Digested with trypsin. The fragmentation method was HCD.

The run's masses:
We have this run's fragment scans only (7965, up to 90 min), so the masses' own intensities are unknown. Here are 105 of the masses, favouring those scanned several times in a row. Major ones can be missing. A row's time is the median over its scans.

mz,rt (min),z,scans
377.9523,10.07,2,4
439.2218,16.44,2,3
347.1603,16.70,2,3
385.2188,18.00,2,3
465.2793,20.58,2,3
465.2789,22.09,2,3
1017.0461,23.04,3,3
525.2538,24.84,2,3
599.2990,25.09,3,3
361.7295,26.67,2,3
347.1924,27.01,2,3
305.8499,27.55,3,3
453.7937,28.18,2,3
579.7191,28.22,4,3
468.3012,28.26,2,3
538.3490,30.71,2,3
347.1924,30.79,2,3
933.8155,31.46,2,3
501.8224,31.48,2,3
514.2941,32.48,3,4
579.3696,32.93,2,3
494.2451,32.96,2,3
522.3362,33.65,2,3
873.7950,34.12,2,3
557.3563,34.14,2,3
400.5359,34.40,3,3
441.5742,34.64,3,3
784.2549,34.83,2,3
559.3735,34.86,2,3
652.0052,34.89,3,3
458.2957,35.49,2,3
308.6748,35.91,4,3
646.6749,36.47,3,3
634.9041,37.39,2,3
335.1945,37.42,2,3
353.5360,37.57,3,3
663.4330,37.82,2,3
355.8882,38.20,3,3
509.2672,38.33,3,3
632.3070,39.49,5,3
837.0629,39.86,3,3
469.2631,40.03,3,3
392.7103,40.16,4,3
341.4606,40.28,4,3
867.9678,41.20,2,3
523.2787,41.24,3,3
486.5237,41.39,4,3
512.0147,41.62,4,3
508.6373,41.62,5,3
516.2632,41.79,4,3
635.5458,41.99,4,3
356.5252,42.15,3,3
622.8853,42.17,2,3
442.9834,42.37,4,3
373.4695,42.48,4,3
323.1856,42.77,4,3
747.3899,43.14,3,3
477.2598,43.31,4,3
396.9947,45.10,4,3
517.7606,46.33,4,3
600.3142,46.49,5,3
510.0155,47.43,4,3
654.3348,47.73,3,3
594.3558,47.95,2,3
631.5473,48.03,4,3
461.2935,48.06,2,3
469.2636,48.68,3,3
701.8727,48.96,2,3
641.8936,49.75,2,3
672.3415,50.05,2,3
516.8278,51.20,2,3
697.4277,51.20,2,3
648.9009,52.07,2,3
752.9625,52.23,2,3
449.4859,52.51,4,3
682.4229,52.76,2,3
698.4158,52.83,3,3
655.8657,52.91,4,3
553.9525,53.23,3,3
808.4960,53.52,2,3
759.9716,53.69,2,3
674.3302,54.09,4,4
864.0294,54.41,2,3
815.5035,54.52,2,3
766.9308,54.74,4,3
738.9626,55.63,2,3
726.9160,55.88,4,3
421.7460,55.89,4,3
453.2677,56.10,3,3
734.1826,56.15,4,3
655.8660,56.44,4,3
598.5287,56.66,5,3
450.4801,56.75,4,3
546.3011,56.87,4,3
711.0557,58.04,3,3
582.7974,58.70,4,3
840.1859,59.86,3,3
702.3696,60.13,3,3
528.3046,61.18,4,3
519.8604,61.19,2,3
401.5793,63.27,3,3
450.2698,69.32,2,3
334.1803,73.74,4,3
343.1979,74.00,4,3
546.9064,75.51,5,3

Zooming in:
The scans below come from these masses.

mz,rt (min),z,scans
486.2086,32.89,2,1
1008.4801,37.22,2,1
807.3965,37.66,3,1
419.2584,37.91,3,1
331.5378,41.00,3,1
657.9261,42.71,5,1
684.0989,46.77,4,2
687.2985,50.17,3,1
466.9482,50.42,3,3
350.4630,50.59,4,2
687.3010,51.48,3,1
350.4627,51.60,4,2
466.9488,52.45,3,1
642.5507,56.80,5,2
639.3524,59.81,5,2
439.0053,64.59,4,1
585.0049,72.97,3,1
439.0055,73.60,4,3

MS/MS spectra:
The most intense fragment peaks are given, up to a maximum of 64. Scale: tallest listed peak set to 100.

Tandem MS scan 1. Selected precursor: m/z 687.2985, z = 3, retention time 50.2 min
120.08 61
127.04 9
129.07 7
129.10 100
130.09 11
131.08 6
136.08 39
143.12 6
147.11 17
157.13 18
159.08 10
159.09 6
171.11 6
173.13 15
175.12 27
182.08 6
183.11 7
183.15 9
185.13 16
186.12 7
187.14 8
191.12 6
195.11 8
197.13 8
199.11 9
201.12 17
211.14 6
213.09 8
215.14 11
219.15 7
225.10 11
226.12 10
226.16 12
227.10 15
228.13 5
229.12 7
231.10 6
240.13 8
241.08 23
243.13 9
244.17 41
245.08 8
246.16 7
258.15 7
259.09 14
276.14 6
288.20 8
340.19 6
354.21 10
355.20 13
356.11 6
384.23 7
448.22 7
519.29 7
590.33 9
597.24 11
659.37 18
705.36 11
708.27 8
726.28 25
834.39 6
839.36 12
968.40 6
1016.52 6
Proposed sequence: HSWADEIEEEEDAFQPK - confident
Assignments: 120.08 [imm. F], 129.10 [y1-18], 130.09 [y1-17], 147.11 [y1], 159.09 [imm. W], 225.10 [b2], 226.16 [y2-18], 244.17 [y2], 354.21 [y3-18], 355.20 [y3-17], 519.29 [y4], 590.33 [y5], 597.24 [b5], 705.36 [y6], 708.27 [b6-18], 726.28 [b6], 834.39 [y7], 839.36 [b7], 968.40 [b8]

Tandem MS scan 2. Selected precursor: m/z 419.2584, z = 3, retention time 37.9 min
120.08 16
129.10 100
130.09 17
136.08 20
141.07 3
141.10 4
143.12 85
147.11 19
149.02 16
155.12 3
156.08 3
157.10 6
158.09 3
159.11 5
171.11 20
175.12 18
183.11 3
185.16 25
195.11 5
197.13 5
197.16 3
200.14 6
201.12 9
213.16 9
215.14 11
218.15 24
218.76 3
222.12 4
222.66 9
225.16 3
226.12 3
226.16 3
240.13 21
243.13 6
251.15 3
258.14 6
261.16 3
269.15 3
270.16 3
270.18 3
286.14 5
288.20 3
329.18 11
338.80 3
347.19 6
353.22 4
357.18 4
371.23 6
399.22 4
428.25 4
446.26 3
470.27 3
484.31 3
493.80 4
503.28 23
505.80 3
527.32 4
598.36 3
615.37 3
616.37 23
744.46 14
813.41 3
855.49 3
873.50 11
Proposed sequence: GIVLEKIGVEAK - confident
Assignments: 129.10 [y1-18], 130.09 [y1-17], 143.12 [a2], 147.11 [y1], 157.10 [internal GV], 171.11 [b2], 185.16 [internal IV-28], 200.14 [y2-18], 201.12 [y2-17], 213.16 [internal IV], 215.14 [internal LE-28], 218.15 [y2], 240.13 [internal EK-18], 243.13 [internal LE], 258.14 [internal EK], 270.18 [b3], 286.14 [internal GVE], 329.18 [y3-18], 347.19 [y3], 357.18 [internal GVEA], 399.22 [internal IGVE], 428.25 [y4-18], 446.26 [y4], 484.31 [internal LEKI], 493.80 [y9^2], 503.28 [y5], 598.36 [y6-18], 616.37 [y6], 744.46 [y7], 855.49 [y8-18], 873.50 [y8]

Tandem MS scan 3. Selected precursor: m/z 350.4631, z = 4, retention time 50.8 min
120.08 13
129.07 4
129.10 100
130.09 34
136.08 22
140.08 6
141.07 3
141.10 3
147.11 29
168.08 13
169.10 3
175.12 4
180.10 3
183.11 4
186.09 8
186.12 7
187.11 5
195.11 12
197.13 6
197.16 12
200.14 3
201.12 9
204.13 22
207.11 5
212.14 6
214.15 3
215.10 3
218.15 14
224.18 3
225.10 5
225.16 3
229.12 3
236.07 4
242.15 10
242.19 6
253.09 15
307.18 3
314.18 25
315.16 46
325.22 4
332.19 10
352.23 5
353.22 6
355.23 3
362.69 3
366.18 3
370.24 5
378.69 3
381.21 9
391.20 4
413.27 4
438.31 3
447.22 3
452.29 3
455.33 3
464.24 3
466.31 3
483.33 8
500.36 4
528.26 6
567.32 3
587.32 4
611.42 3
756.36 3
Proposed sequence: KIQLKVDEIQGK - confident
Assignments: 129.10 [y1-18], 130.09 [y1-17], 147.11 [y1], 186.12 [y2-18], 187.11 [y2-17], 204.13 [y2], 224.18 [b2-18], 225.16 [b2-17], 242.19 [b2], 314.18 [y3-18], 315.16 [y3-17], 332.19 [y3], 352.23 [b3-18], 353.22 [b3-17], 355.23 [internal IQL], 370.24 [b3], 413.27 [b7^2], 455.33 [a4], 466.31 [b4-17], 483.33 [b4], 611.42 [b5]

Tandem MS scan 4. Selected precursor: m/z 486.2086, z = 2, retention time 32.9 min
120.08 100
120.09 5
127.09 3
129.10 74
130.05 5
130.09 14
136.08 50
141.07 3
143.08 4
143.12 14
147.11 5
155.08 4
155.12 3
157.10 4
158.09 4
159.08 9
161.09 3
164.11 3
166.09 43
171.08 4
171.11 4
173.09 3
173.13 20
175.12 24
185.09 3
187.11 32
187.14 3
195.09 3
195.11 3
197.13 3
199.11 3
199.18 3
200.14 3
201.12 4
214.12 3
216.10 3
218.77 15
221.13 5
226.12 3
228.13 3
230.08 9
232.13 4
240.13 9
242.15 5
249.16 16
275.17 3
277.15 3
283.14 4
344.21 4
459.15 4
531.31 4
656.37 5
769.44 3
Proposed sequence: no reliable match

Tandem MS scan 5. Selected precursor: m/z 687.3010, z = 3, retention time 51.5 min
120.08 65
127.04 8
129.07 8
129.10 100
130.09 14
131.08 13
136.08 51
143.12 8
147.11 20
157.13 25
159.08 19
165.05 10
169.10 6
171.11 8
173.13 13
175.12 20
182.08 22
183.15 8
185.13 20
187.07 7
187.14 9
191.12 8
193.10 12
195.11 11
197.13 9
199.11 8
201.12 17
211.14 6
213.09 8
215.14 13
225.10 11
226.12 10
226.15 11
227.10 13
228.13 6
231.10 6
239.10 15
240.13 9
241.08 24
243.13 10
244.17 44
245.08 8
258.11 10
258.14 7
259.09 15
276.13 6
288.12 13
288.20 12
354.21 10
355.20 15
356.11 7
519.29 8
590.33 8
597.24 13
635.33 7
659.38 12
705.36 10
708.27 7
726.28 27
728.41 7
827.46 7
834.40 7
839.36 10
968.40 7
The same precursor as scan 1. The peaks in common include scan 1's b7, b8, y1, y2, y4, y5, y6 and y7.
Proposed sequence: HSWADEIEEEEDAFQPK - confident
Assignments: 120.08 [imm. F], 129.10 [y1-18], 130.09 [y1-17], 147.11 [y1], 225.10 [b2], 226.15 [y2-18], 244.17 [y2], 354.21 [y3-18], 355.20 [y3-17], 519.29 [y4], 590.33 [y5], 597.24 [b5], 705.36 [y6], 708.27 [b6-18], 726.28 [b6], 834.40 [y7], 839.36 [b7], 968.40 [b8]

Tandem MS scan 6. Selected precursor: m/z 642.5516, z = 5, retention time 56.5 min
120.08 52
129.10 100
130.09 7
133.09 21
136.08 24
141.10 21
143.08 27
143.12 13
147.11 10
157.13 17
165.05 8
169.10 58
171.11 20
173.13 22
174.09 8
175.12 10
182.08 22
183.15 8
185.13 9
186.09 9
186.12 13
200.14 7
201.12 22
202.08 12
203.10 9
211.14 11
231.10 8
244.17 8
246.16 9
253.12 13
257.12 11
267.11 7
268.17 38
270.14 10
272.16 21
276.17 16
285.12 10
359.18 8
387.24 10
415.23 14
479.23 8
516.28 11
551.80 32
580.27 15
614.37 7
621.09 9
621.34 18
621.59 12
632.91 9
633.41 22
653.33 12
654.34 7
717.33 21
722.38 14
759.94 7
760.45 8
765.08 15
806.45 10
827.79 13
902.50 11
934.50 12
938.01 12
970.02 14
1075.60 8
Proposed sequence: AANSTVALPAVFKAPIRPDIVNFVHTNM(ox)AK - probable
Assignments: 120.08 [imm. F], 129.10 [y1-18], 130.09 [y1-17], 143.08 [b2], 147.11 [y1], 200.14 [y2-18], 201.12 [y2-17], 257.12 [b3], 268.17 [internal PAV], 272.16 [internal TVA], 415.23 [internal PAVF], 479.23 [y4], 516.28 [y5-64], 580.27 [y5], 614.37 [internal PAVFKA], 717.33 [y6], 827.79 [y22^3], 902.50 [y16-64^2], 934.50 [y16^2], 938.01 [y17-64^2], 970.02 [y17^2]

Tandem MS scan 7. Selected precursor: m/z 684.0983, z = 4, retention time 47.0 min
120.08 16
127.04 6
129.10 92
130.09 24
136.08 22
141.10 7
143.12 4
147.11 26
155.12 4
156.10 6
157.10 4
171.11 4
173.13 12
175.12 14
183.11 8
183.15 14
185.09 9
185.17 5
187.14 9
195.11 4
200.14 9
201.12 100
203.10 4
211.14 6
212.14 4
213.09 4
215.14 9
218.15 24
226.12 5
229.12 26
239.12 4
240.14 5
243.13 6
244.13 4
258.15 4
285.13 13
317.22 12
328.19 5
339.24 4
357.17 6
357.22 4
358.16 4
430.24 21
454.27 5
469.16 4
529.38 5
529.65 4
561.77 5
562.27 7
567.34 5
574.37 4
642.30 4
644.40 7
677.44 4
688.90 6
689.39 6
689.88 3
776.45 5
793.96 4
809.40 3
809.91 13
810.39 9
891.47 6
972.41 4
Proposed sequence: DIQFHTDDSSPLKDIM(ox)TKDLVVAK via the M+1 peak - probable
Assignments: 120.08 [imm. F], 129.10 [y1-18], 130.09 [y1-17], 147.11 [y1], 200.14 [y2-18], 201.12 [a2], 218.15 [y2], 229.12 [b2], 317.22 [y3], 328.19 [internal DLV], 339.24 [internal PLK], 357.17 [b3], 454.27 [internal PLKD], 529.38 [y5], 529.65 [y14^3], 644.40 [y6], 688.90 [y12^2], 793.96 [y14^2], 972.41 [b8]

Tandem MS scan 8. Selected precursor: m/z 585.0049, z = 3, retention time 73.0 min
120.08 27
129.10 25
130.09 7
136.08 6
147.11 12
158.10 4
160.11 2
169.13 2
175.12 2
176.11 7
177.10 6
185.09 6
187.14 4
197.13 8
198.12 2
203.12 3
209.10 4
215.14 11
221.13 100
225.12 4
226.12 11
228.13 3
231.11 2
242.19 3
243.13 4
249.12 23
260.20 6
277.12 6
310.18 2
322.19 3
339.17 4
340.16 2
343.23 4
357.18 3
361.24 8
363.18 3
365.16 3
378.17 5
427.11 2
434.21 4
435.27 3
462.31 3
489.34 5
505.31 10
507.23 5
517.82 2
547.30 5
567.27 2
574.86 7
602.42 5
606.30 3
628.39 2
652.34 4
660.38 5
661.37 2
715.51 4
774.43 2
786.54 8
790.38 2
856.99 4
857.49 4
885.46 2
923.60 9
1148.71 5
Proposed sequence: TFELNPQHAIIKTLK - confident
Assignments: 120.08 [imm. F], 129.10 [y1-18], 130.09 [y1-17], 147.11 [y1], 187.14 [internal TL-28], 197.13 [internal TL-18], 198.12 [internal PQ-28], 209.10 [internal HA], 215.14 [internal TL], 221.13 [a2], 225.12 [internal EL-18], 226.12 [internal PQ], 228.13 [internal LN], 231.11 [b2-18], 242.19 [y2-18], 243.13 [internal EL], 249.12 [b2], 260.20 [y2], 277.12 [internal FE], 322.19 [internal HAI], 339.17 [internal ELN-18], 340.16 [internal NPQ], 343.23 [y3-18], 357.18 [internal ELN], 361.24 [y3], 363.18 [internal PQH], 378.17 [b3], 434.21 [internal PQHA], 435.27 [internal HAII], 462.31 [y8^2], 489.34 [y4], 517.82 [y9-17^2], 547.30 [internal PQHAI], 574.86 [y10^2], 602.42 [y5], 660.38 [internal PQHAII], 715.51 [y6], 786.54 [y7], 923.60 [y8], 1148.71 [y10]

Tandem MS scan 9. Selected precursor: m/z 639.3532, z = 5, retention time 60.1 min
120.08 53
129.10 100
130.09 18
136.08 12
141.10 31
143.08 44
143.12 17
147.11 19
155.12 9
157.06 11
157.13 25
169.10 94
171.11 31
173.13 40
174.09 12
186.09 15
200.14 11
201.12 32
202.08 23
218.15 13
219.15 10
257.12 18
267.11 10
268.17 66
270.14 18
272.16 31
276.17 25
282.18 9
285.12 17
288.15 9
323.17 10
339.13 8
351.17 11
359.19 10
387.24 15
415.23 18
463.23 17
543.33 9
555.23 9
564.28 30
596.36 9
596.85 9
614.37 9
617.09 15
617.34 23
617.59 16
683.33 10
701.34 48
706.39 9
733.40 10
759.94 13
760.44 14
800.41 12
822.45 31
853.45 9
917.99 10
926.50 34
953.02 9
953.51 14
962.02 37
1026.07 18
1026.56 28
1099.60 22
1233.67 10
Against scan 6, the neutral mass is about 15.99 Da lighter. Shared peaks include scan 6's b2, b3 and y1. Shifted by that mass, divided by the ion's charge: that scan's y4 to 463.23, y5 to 564.28, y6 to 701.34, y16^2 to 926.50, y17^2 to 962.02.
Proposed sequence: AANSTVALPAVFKAPIRPDIVNFVHTNMAK - probable
Assignments: 120.08 [imm. F], 129.10 [y1-18], 130.09 [y1-17], 143.08 [b2], 147.11 [y1], 200.14 [y2-18], 201.12 [y2-17], 218.15 [y2], 257.12 [b3], 268.17 [internal PAV], 270.14 [internal STV-18], 272.16 [internal TVA], 282.18 [internal ALP], 288.15 [internal STV], 351.17 [y6^2], 359.19 [internal STVA], 415.23 [internal PAVF], 463.23 [y4], 543.33 [internal PAVFK], 564.28 [y5], 614.37 [internal PAVFKA], 683.33 [y6-18], 701.34 [y6], 733.40 [y19^3], 800.41 [y7], 822.45 [y22^3], 917.99 [y16-17^2], 926.50 [y16^2], 953.02 [y17-18^2], 953.51 [y17-17^2], 962.02 [y17^2], 1026.07 [y18^2], 1026.56 [y18^2 isotope], 1099.60 [y19^2]

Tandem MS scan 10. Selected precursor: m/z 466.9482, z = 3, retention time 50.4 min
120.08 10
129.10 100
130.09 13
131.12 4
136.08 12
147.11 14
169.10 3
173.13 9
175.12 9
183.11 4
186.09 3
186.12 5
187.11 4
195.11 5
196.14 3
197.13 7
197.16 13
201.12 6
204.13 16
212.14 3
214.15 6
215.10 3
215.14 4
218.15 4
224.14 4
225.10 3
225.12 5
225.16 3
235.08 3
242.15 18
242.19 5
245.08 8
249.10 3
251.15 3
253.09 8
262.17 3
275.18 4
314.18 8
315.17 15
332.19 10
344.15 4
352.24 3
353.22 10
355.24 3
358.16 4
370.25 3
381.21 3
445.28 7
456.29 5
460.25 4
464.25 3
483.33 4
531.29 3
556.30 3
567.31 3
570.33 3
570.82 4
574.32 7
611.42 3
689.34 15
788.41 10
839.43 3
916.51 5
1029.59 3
The same neutral mass as scan 3, at another charge and at about the same time. Shared peaks include that scan's b2, b3, b4, b5, y1, y2 and y3.
Proposed sequence: KIQLKVDEIQGK - confident
Assignments: 129.10 [y1-18], 130.09 [y1-17], 147.11 [y1], 186.12 [y2-18], 187.11 [y2-17], 204.13 [y2], 225.16 [b2-17], 242.19 [b2], 314.18 [y3-18], 315.17 [y3-17], 332.19 [y3], 344.15 [internal VDE], 352.24 [b3-18], 353.22 [b3-17], 355.24 [internal IQL], 358.16 [internal DEI], 370.25 [b3], 445.28 [y4], 483.33 [b4], 556.30 [y5-18], 570.33 [y10-18^2], 570.82 [y10-17^2], 574.32 [y5], 611.42 [b5], 689.34 [y6], 788.41 [y7], 916.51 [y8], 1029.59 [y9]

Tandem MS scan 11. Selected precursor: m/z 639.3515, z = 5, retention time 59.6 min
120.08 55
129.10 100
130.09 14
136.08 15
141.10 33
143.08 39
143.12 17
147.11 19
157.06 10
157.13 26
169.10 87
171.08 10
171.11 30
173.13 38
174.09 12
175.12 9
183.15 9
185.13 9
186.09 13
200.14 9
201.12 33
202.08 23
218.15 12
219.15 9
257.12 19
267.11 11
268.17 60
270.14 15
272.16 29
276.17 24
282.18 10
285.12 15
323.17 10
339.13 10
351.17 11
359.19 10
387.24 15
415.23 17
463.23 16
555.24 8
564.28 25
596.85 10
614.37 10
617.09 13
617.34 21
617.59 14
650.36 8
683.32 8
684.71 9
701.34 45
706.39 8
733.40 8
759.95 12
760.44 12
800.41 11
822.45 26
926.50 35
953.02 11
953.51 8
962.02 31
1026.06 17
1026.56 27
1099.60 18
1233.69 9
The same precursor as scan 9. The peaks in common include scan 9's y6^2, y7, y16^2, y17^2, y18^2, y19^2, y19^3 and y22^3.
Proposed sequence: AANSTVALPAVFKAPIRPDIVNFVHTNMAK - probable
Assignments: 120.08 [imm. F], 129.10 [y1-18], 130.09 [y1-17], 143.08 [b2], 147.11 [y1], 200.14 [y2-18], 201.12 [y2-17], 218.15 [y2], 257.12 [b3], 268.17 [internal PAV], 272.16 [internal TVA], 282.18 [internal ALP], 351.17 [y6^2], 359.19 [internal STVA], 415.23 [internal PAVF], 463.23 [y4], 564.28 [y5], 683.32 [y6-18], 701.34 [y6], 733.40 [y19^3], 800.41 [y7], 822.45 [y22^3], 926.50 [y16^2], 953.02 [y17-18^2], 953.51 [y17-17^2], 962.02 [y17^2], 1026.06 [y18^2], 1026.56 [y18^2 isotope], 1099.60 [y19^2]

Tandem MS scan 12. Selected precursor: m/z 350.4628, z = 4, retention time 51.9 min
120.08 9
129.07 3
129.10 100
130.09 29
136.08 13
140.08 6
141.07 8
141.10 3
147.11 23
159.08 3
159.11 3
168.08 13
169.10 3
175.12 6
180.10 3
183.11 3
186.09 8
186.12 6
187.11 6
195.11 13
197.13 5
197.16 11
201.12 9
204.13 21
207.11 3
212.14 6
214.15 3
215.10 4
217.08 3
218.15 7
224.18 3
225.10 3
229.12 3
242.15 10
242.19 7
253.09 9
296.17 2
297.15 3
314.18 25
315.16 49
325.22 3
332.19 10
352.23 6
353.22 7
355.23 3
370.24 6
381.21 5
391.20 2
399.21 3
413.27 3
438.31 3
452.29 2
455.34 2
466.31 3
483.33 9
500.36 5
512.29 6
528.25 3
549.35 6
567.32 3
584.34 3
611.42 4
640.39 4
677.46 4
The same neutral mass as scan 10, at another charge. Shared peaks include that scan's b2, b3, b4, b5, y1, y2 and y3.
Proposed sequence: KIQLKVDEIQGK - confident
Assignments: 129.10 [y1-18], 130.09 [y1-17], 147.11 [y1], 186.12 [y2-18], 187.11 [y2-17], 204.13 [y2], 224.18 [b2-18], 242.19 [b2], 314.18 [y3-18], 315.16 [y3-17], 332.19 [y3], 352.23 [b3-18], 353.22 [b3-17], 355.23 [internal IQL], 370.24 [b3], 455.34 [a4], 466.31 [b4-17], 483.33 [b4], 611.42 [b5]

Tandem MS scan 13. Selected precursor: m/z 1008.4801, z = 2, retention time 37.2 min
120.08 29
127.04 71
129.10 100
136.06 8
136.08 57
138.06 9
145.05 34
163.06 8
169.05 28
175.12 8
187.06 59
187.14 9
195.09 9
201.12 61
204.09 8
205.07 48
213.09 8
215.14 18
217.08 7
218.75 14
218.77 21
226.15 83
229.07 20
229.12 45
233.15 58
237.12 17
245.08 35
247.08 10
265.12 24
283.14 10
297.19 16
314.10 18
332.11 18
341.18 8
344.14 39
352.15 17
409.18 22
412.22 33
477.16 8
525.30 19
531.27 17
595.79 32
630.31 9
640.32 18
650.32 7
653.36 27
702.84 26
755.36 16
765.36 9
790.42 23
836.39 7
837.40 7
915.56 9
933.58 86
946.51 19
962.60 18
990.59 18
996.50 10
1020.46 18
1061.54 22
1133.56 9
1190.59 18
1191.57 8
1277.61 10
Proposed sequence: VEDPKADLQHGVDESYTL - confident
Assignments: 136.08 [imm. Y], 201.12 [a2], 215.14 [y2-18], 229.12 [b2], 233.15 [y2], 297.19 [internal PKA], 314.10 [internal DES-18], 332.11 [internal DES], 341.18 [internal DPK], 344.14 [b3], 352.15 [internal SYT], 409.18 [internal HGVD], 412.22 [internal DPKA], 525.30 [internal PKADL], 595.79 [b11^2], 640.32 [b6], 653.36 [internal PKADLQ], 702.84 [b13^2], 755.36 [b7], 996.50 [b9], 1020.46 [y9], 1133.56 [b10], 1190.59 [b11]

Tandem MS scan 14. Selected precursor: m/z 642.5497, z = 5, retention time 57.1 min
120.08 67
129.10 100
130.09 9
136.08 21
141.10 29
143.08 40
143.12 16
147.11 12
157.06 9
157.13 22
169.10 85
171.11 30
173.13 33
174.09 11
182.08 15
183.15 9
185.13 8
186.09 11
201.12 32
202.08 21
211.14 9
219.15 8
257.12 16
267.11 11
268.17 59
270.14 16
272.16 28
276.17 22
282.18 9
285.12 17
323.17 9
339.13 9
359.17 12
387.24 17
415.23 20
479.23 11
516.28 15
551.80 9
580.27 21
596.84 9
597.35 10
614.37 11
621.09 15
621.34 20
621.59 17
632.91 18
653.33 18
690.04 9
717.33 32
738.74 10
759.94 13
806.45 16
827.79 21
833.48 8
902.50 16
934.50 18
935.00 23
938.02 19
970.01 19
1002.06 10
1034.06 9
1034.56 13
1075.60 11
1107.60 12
Same precursor as scan 6. The peaks in common include scan 6's b3, y1, y4, y5, y6, y16^2, y17^2 and y22^3.
Proposed sequence: AANSTVALPAVFKAPIRPDIVNFVHTNM(ox)AK - probable
Assignments: 120.08 [imm. F], 129.10 [y1-18], 130.09 [y1-17], 143.08 [b2], 147.11 [y1], 201.12 [y2-17], 257.12 [b3], 268.17 [internal PAV], 272.16 [internal TVA], 282.18 [internal ALP], 359.17 [y6^2], 415.23 [y4-64], 479.23 [y4], 516.28 [y5-64], 580.27 [y5], 614.37 [internal PAVFKA], 717.33 [y6], 738.74 [y19^3], 827.79 [y22^3], 902.50 [y16-64^2], 934.50 [y16^2], 935.00 [y16^2 isotope], 938.02 [y17-64^2], 970.01 [y17^2], 1002.06 [y18-64^2], 1034.06 [y18^2], 1034.56 [y18^2 isotope], 1075.60 [y19-64^2], 1107.60 [y19^2]

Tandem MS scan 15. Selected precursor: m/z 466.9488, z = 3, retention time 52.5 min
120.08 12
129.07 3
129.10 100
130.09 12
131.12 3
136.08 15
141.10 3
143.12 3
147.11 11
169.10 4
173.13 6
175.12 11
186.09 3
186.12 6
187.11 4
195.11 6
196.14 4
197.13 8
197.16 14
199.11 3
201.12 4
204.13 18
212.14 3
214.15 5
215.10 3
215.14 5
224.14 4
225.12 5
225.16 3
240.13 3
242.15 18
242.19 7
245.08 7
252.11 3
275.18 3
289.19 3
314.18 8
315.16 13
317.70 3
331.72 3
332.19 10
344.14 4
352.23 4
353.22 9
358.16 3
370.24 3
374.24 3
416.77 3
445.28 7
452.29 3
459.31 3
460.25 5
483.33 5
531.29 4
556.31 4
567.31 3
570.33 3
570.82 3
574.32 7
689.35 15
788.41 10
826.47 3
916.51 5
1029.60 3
The same neutral mass as scan 3, at another charge, but 2 min later. Recurring here: scan 3's b2, b3, b4, y1, y2 and y3.
Proposed sequence: KIQLKVDEIQGK - confident
Assignments: 129.10 [y1-18], 130.09 [y1-17], 147.11 [y1], 186.12 [y2-18], 187.11 [y2-17], 204.13 [y2], 225.16 [b2-17], 242.19 [b2], 314.18 [y3-18], 315.16 [y3-17], 332.19 [y3], 344.14 [internal VDE], 352.23 [b3-18], 353.22 [b3-17], 358.16 [internal DEI], 370.24 [b3], 445.28 [y4], 483.33 [b4], 556.31 [y5-18], 570.33 [y10-18^2], 570.82 [y10-17^2], 574.32 [y5], 689.35 [y6], 788.41 [y7], 916.51 [y8], 1029.60 [y9]

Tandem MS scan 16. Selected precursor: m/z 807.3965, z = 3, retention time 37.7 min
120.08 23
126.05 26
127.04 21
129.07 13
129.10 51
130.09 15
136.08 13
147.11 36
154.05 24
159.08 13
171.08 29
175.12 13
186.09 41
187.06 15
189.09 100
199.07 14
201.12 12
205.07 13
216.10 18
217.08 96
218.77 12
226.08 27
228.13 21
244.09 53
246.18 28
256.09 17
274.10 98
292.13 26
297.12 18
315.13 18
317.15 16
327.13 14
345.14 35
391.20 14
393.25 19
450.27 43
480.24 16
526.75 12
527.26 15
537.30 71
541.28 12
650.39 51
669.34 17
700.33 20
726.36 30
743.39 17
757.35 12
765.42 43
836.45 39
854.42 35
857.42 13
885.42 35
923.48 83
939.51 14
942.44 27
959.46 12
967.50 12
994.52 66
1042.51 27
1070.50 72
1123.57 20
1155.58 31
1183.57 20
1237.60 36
Proposed sequence: SEGAAQRGQGQINEASADISGFVK - confident
Assignments: 120.08 [imm. F], 129.07 [internal GA], 129.10 [y1-18], 130.09 [y1-17], 147.11 [y1], 159.08 [internal AS], 186.09 [internal GQ], 189.09 [a2], 199.07 [b2-18], 201.12 [internal IS], 216.10 [internal NE-28], 217.08 [b2], 226.08 [internal NE-18], 228.13 [internal IN], 244.09 [internal NE], 246.18 [y2], 256.09 [b3-18], 274.10 [b3], 292.13 [internal SGF], 297.12 [internal NEA-18], 315.13 [internal NEA], 317.15 [a4], 327.13 [b4-18], 345.14 [b4], 391.20 [internal SGFV], 393.25 [y3], 450.27 [y4], 526.75 [b11-18^2], 537.30 [y5], 650.39 [y6], 700.33 [b7], 765.42 [y7], 836.45 [y8], 857.42 [a9], 885.42 [b9], 923.48 [y9], 942.44 [b10], 994.52 [y10], 1070.50 [b11], 1123.57 [y11], 1155.58 [a12], 1183.57 [b12], 1237.60 [y12]

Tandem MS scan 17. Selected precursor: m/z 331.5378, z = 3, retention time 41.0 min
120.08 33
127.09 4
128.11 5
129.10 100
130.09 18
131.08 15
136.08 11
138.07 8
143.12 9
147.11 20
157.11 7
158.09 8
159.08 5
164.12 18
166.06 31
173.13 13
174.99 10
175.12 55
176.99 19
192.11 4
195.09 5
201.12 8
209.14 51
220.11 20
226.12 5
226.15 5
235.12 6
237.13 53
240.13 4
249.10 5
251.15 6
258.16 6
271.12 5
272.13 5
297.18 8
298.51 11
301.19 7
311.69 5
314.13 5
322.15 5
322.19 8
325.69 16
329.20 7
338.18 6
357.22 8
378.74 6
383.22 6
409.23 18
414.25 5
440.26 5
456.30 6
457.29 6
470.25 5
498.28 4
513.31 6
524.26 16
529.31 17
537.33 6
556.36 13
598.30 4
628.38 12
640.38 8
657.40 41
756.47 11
Proposed sequence: VHVTVRGPK - confident
Assignments: 129.10 [y1-18], 130.09 [y1-17], 147.11 [y1], 209.14 [a2], 226.15 [y2-18], 237.13 [b2], 298.51 [y8^3], 301.19 [y3], 329.20 [y6^2], 338.18 [internal HVT], 357.22 [internal TVR], 378.74 [y7^2], 414.25 [internal TVRG], 440.26 [y4-17], 456.30 [internal VTVR], 457.29 [y4], 556.36 [y5], 640.38 [y6-17], 657.40 [y6], 756.47 [y7]

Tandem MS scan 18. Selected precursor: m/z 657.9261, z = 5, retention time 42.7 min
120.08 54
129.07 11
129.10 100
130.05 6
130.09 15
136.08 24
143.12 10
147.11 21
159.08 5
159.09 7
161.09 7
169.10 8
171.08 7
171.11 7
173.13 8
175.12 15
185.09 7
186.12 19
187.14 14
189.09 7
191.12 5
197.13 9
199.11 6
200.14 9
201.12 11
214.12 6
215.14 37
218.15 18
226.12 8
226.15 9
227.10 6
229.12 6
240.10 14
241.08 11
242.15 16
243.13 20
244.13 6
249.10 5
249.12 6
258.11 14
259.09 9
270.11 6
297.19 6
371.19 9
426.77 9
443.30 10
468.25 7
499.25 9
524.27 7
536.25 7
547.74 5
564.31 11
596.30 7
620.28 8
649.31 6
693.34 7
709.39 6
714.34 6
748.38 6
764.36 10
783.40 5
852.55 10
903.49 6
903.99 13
Proposed sequence: IQEQIEQFEQENIQDKHWTLKGETDAK - probable
Assignments: 120.08 [imm. F], 129.10 [y1-18], 130.09 [y1-17], 147.11 [y1], 159.09 [imm. W], 200.14 [y2-18], 201.12 [y2-17], 218.15 [y2], 242.15 [b2], 371.19 [b3], 499.25 [b4], 620.28 [y6], 748.38 [y7]

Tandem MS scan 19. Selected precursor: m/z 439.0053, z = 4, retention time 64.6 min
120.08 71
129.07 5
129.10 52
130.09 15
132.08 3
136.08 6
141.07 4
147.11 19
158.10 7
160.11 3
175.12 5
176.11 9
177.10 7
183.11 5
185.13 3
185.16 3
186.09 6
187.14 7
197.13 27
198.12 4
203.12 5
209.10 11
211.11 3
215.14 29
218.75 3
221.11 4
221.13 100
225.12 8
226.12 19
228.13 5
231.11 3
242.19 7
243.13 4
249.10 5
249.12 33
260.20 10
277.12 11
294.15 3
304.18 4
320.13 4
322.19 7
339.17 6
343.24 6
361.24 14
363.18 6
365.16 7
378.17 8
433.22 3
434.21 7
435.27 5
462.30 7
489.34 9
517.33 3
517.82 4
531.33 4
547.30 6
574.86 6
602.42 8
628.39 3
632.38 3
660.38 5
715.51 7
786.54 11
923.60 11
Same neutral mass as scan 8, at another charge, but 8 min earlier. Recurring here: that scan's y3, y4, y5, y6, y7, y8, y8^2 and y10^2.
Proposed sequence: TFELNPQHAIIKTLK - confident
Assignments: 120.08 [imm. F], 129.10 [y1-18], 130.09 [y1-17], 147.11 [y1], 185.13 [internal AI], 187.14 [internal TL-28], 197.13 [internal TL-18], 198.12 [internal PQ-28], 209.10 [internal HA], 215.14 [internal TL], 221.13 [a2], 225.12 [internal EL-18], 226.12 [internal PQ], 228.13 [internal LN], 231.11 [b2-18], 242.19 [y2-18], 243.13 [internal EL], 249.12 [b2], 260.20 [y2], 277.12 [internal FE], 322.19 [internal HAI], 343.24 [y3-18], 361.24 [y3], 363.18 [internal PQH], 378.17 [b3], 434.21 [internal PQHA], 435.27 [internal HAII], 462.30 [y8^2], 489.34 [y4], 517.33 [y9-18^2], 517.82 [y9-17^2], 547.30 [internal PQHAI], 574.86 [y10^2], 602.42 [y5], 660.38 [internal PQHAII], 715.51 [y6], 786.54 [y7], 923.60 [y8]

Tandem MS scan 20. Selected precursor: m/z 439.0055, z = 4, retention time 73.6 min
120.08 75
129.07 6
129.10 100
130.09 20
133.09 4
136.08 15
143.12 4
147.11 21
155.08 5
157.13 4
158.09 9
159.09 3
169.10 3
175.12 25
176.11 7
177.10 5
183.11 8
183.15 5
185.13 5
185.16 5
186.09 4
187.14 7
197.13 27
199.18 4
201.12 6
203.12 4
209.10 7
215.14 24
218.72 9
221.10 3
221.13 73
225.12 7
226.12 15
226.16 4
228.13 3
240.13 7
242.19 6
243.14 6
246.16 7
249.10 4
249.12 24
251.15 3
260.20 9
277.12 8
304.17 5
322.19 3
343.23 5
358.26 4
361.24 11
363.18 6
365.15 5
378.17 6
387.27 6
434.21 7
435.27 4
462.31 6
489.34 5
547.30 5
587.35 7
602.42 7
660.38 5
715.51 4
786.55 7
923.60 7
The same neutral mass as scan 8, in a different charge state. The peaks in common include that scan's y2, y3, y4, y5, y6, y7, y8 and y8^2.
Proposed sequence: TFELNPQHAIIKTLK - confident
Assignments: 120.08 [imm. F], 129.10 [y1-18], 130.09 [y1-17], 147.11 [y1], 221.13 [a2], 242.19 [y2-18], 249.12 [b2], 260.20 [y2], 322.19 [internal HAI], 343.23 [y3-18], 361.24 [y3], 363.18 [internal PQH], 378.17 [b3], 434.21 [internal PQHA], 435.27 [internal HAII], 462.31 [y8^2], 489.34 [y4], 547.30 [internal PQHAI], 602.42 [y5], 660.38 [internal PQHAII], 715.51 [y6], 786.55 [y7], 923.60 [y8]

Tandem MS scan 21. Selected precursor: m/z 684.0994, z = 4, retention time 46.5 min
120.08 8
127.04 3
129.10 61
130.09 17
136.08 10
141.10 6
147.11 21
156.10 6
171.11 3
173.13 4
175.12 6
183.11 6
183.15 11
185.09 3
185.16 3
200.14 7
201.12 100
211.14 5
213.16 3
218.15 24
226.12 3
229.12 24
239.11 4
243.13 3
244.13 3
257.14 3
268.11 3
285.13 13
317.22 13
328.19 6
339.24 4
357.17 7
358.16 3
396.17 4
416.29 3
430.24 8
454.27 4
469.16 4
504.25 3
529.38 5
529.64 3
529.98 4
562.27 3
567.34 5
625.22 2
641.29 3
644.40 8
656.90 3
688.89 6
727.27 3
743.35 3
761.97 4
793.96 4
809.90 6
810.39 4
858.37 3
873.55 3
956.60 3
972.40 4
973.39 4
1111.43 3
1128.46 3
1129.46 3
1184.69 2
Proposed sequence: DIQFHTDDSSPLKDIM(ox)TKDLVVAK via the M+1 peak - probable
Assignments: 120.08 [imm. F], 129.10 [y1-18], 130.09 [y1-17], 147.11 [y1], 171.11 [internal VA], 183.15 [internal PL-28], 185.09 [internal SP], 185.16 [internal LV-28], 200.14 [y2-18], 201.12 [a2], 211.14 [internal PL], 213.16 [internal LV], 218.15 [y2], 229.12 [b2], 239.11 [internal HT], 244.13 [internal KD], 257.14 [internal FH-28], 285.13 [internal FH], 317.22 [y3], 328.19 [internal DLV], 339.24 [internal PLK], 357.17 [b3], 416.29 [y4], 454.27 [internal PLKD], 469.16 [internal HTDD], 504.25 [b4], 529.38 [y5], 529.64 [y14^3], 529.98 [y14^3 isotope], 567.34 [y10^2], 644.40 [y6], 656.90 [y12-64^2], 688.89 [y12^2], 761.97 [y14-64^2], 793.96 [y14^2], 873.55 [y8], 972.40 [b8], 1128.46 [b10-18], 1129.46 [b10-17], 1184.69 [y11-64]

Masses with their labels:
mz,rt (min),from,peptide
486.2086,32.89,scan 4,unknown
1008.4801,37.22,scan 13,VEDPKADLQHGVDESYTL
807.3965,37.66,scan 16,SEGAAQRGQGQINEASADISGFVK
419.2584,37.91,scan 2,GIVLEKIGVEAK
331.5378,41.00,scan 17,VHVTVRGPK
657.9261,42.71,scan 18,IQEQIEQFEQENIQDKHWTLKGETDAK
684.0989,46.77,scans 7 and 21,DIQFHTDDSSPLKDIM(ox)TKDLVVAK via the M+1 peak
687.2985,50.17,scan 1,HSWADEIEEEEDAFQPK
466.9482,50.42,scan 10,KIQLKVDEIQGK
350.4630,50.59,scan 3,KIQLKVDEIQGK
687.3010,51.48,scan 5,HSWADEIEEEEDAFQPK
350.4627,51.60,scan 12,KIQLKVDEIQGK
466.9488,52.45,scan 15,KIQLKVDEIQGK
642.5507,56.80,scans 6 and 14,AANSTVALPAVFKAPIRPDIVNFVHTNM(ox)AK
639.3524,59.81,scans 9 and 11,AANSTVALPAVFKAPIRPDIVNFVHTNMAK
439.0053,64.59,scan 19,TFELNPQHAIIKTLK
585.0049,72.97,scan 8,TFELNPQHAIIKTLK
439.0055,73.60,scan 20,TFELNPQHAIIKTLK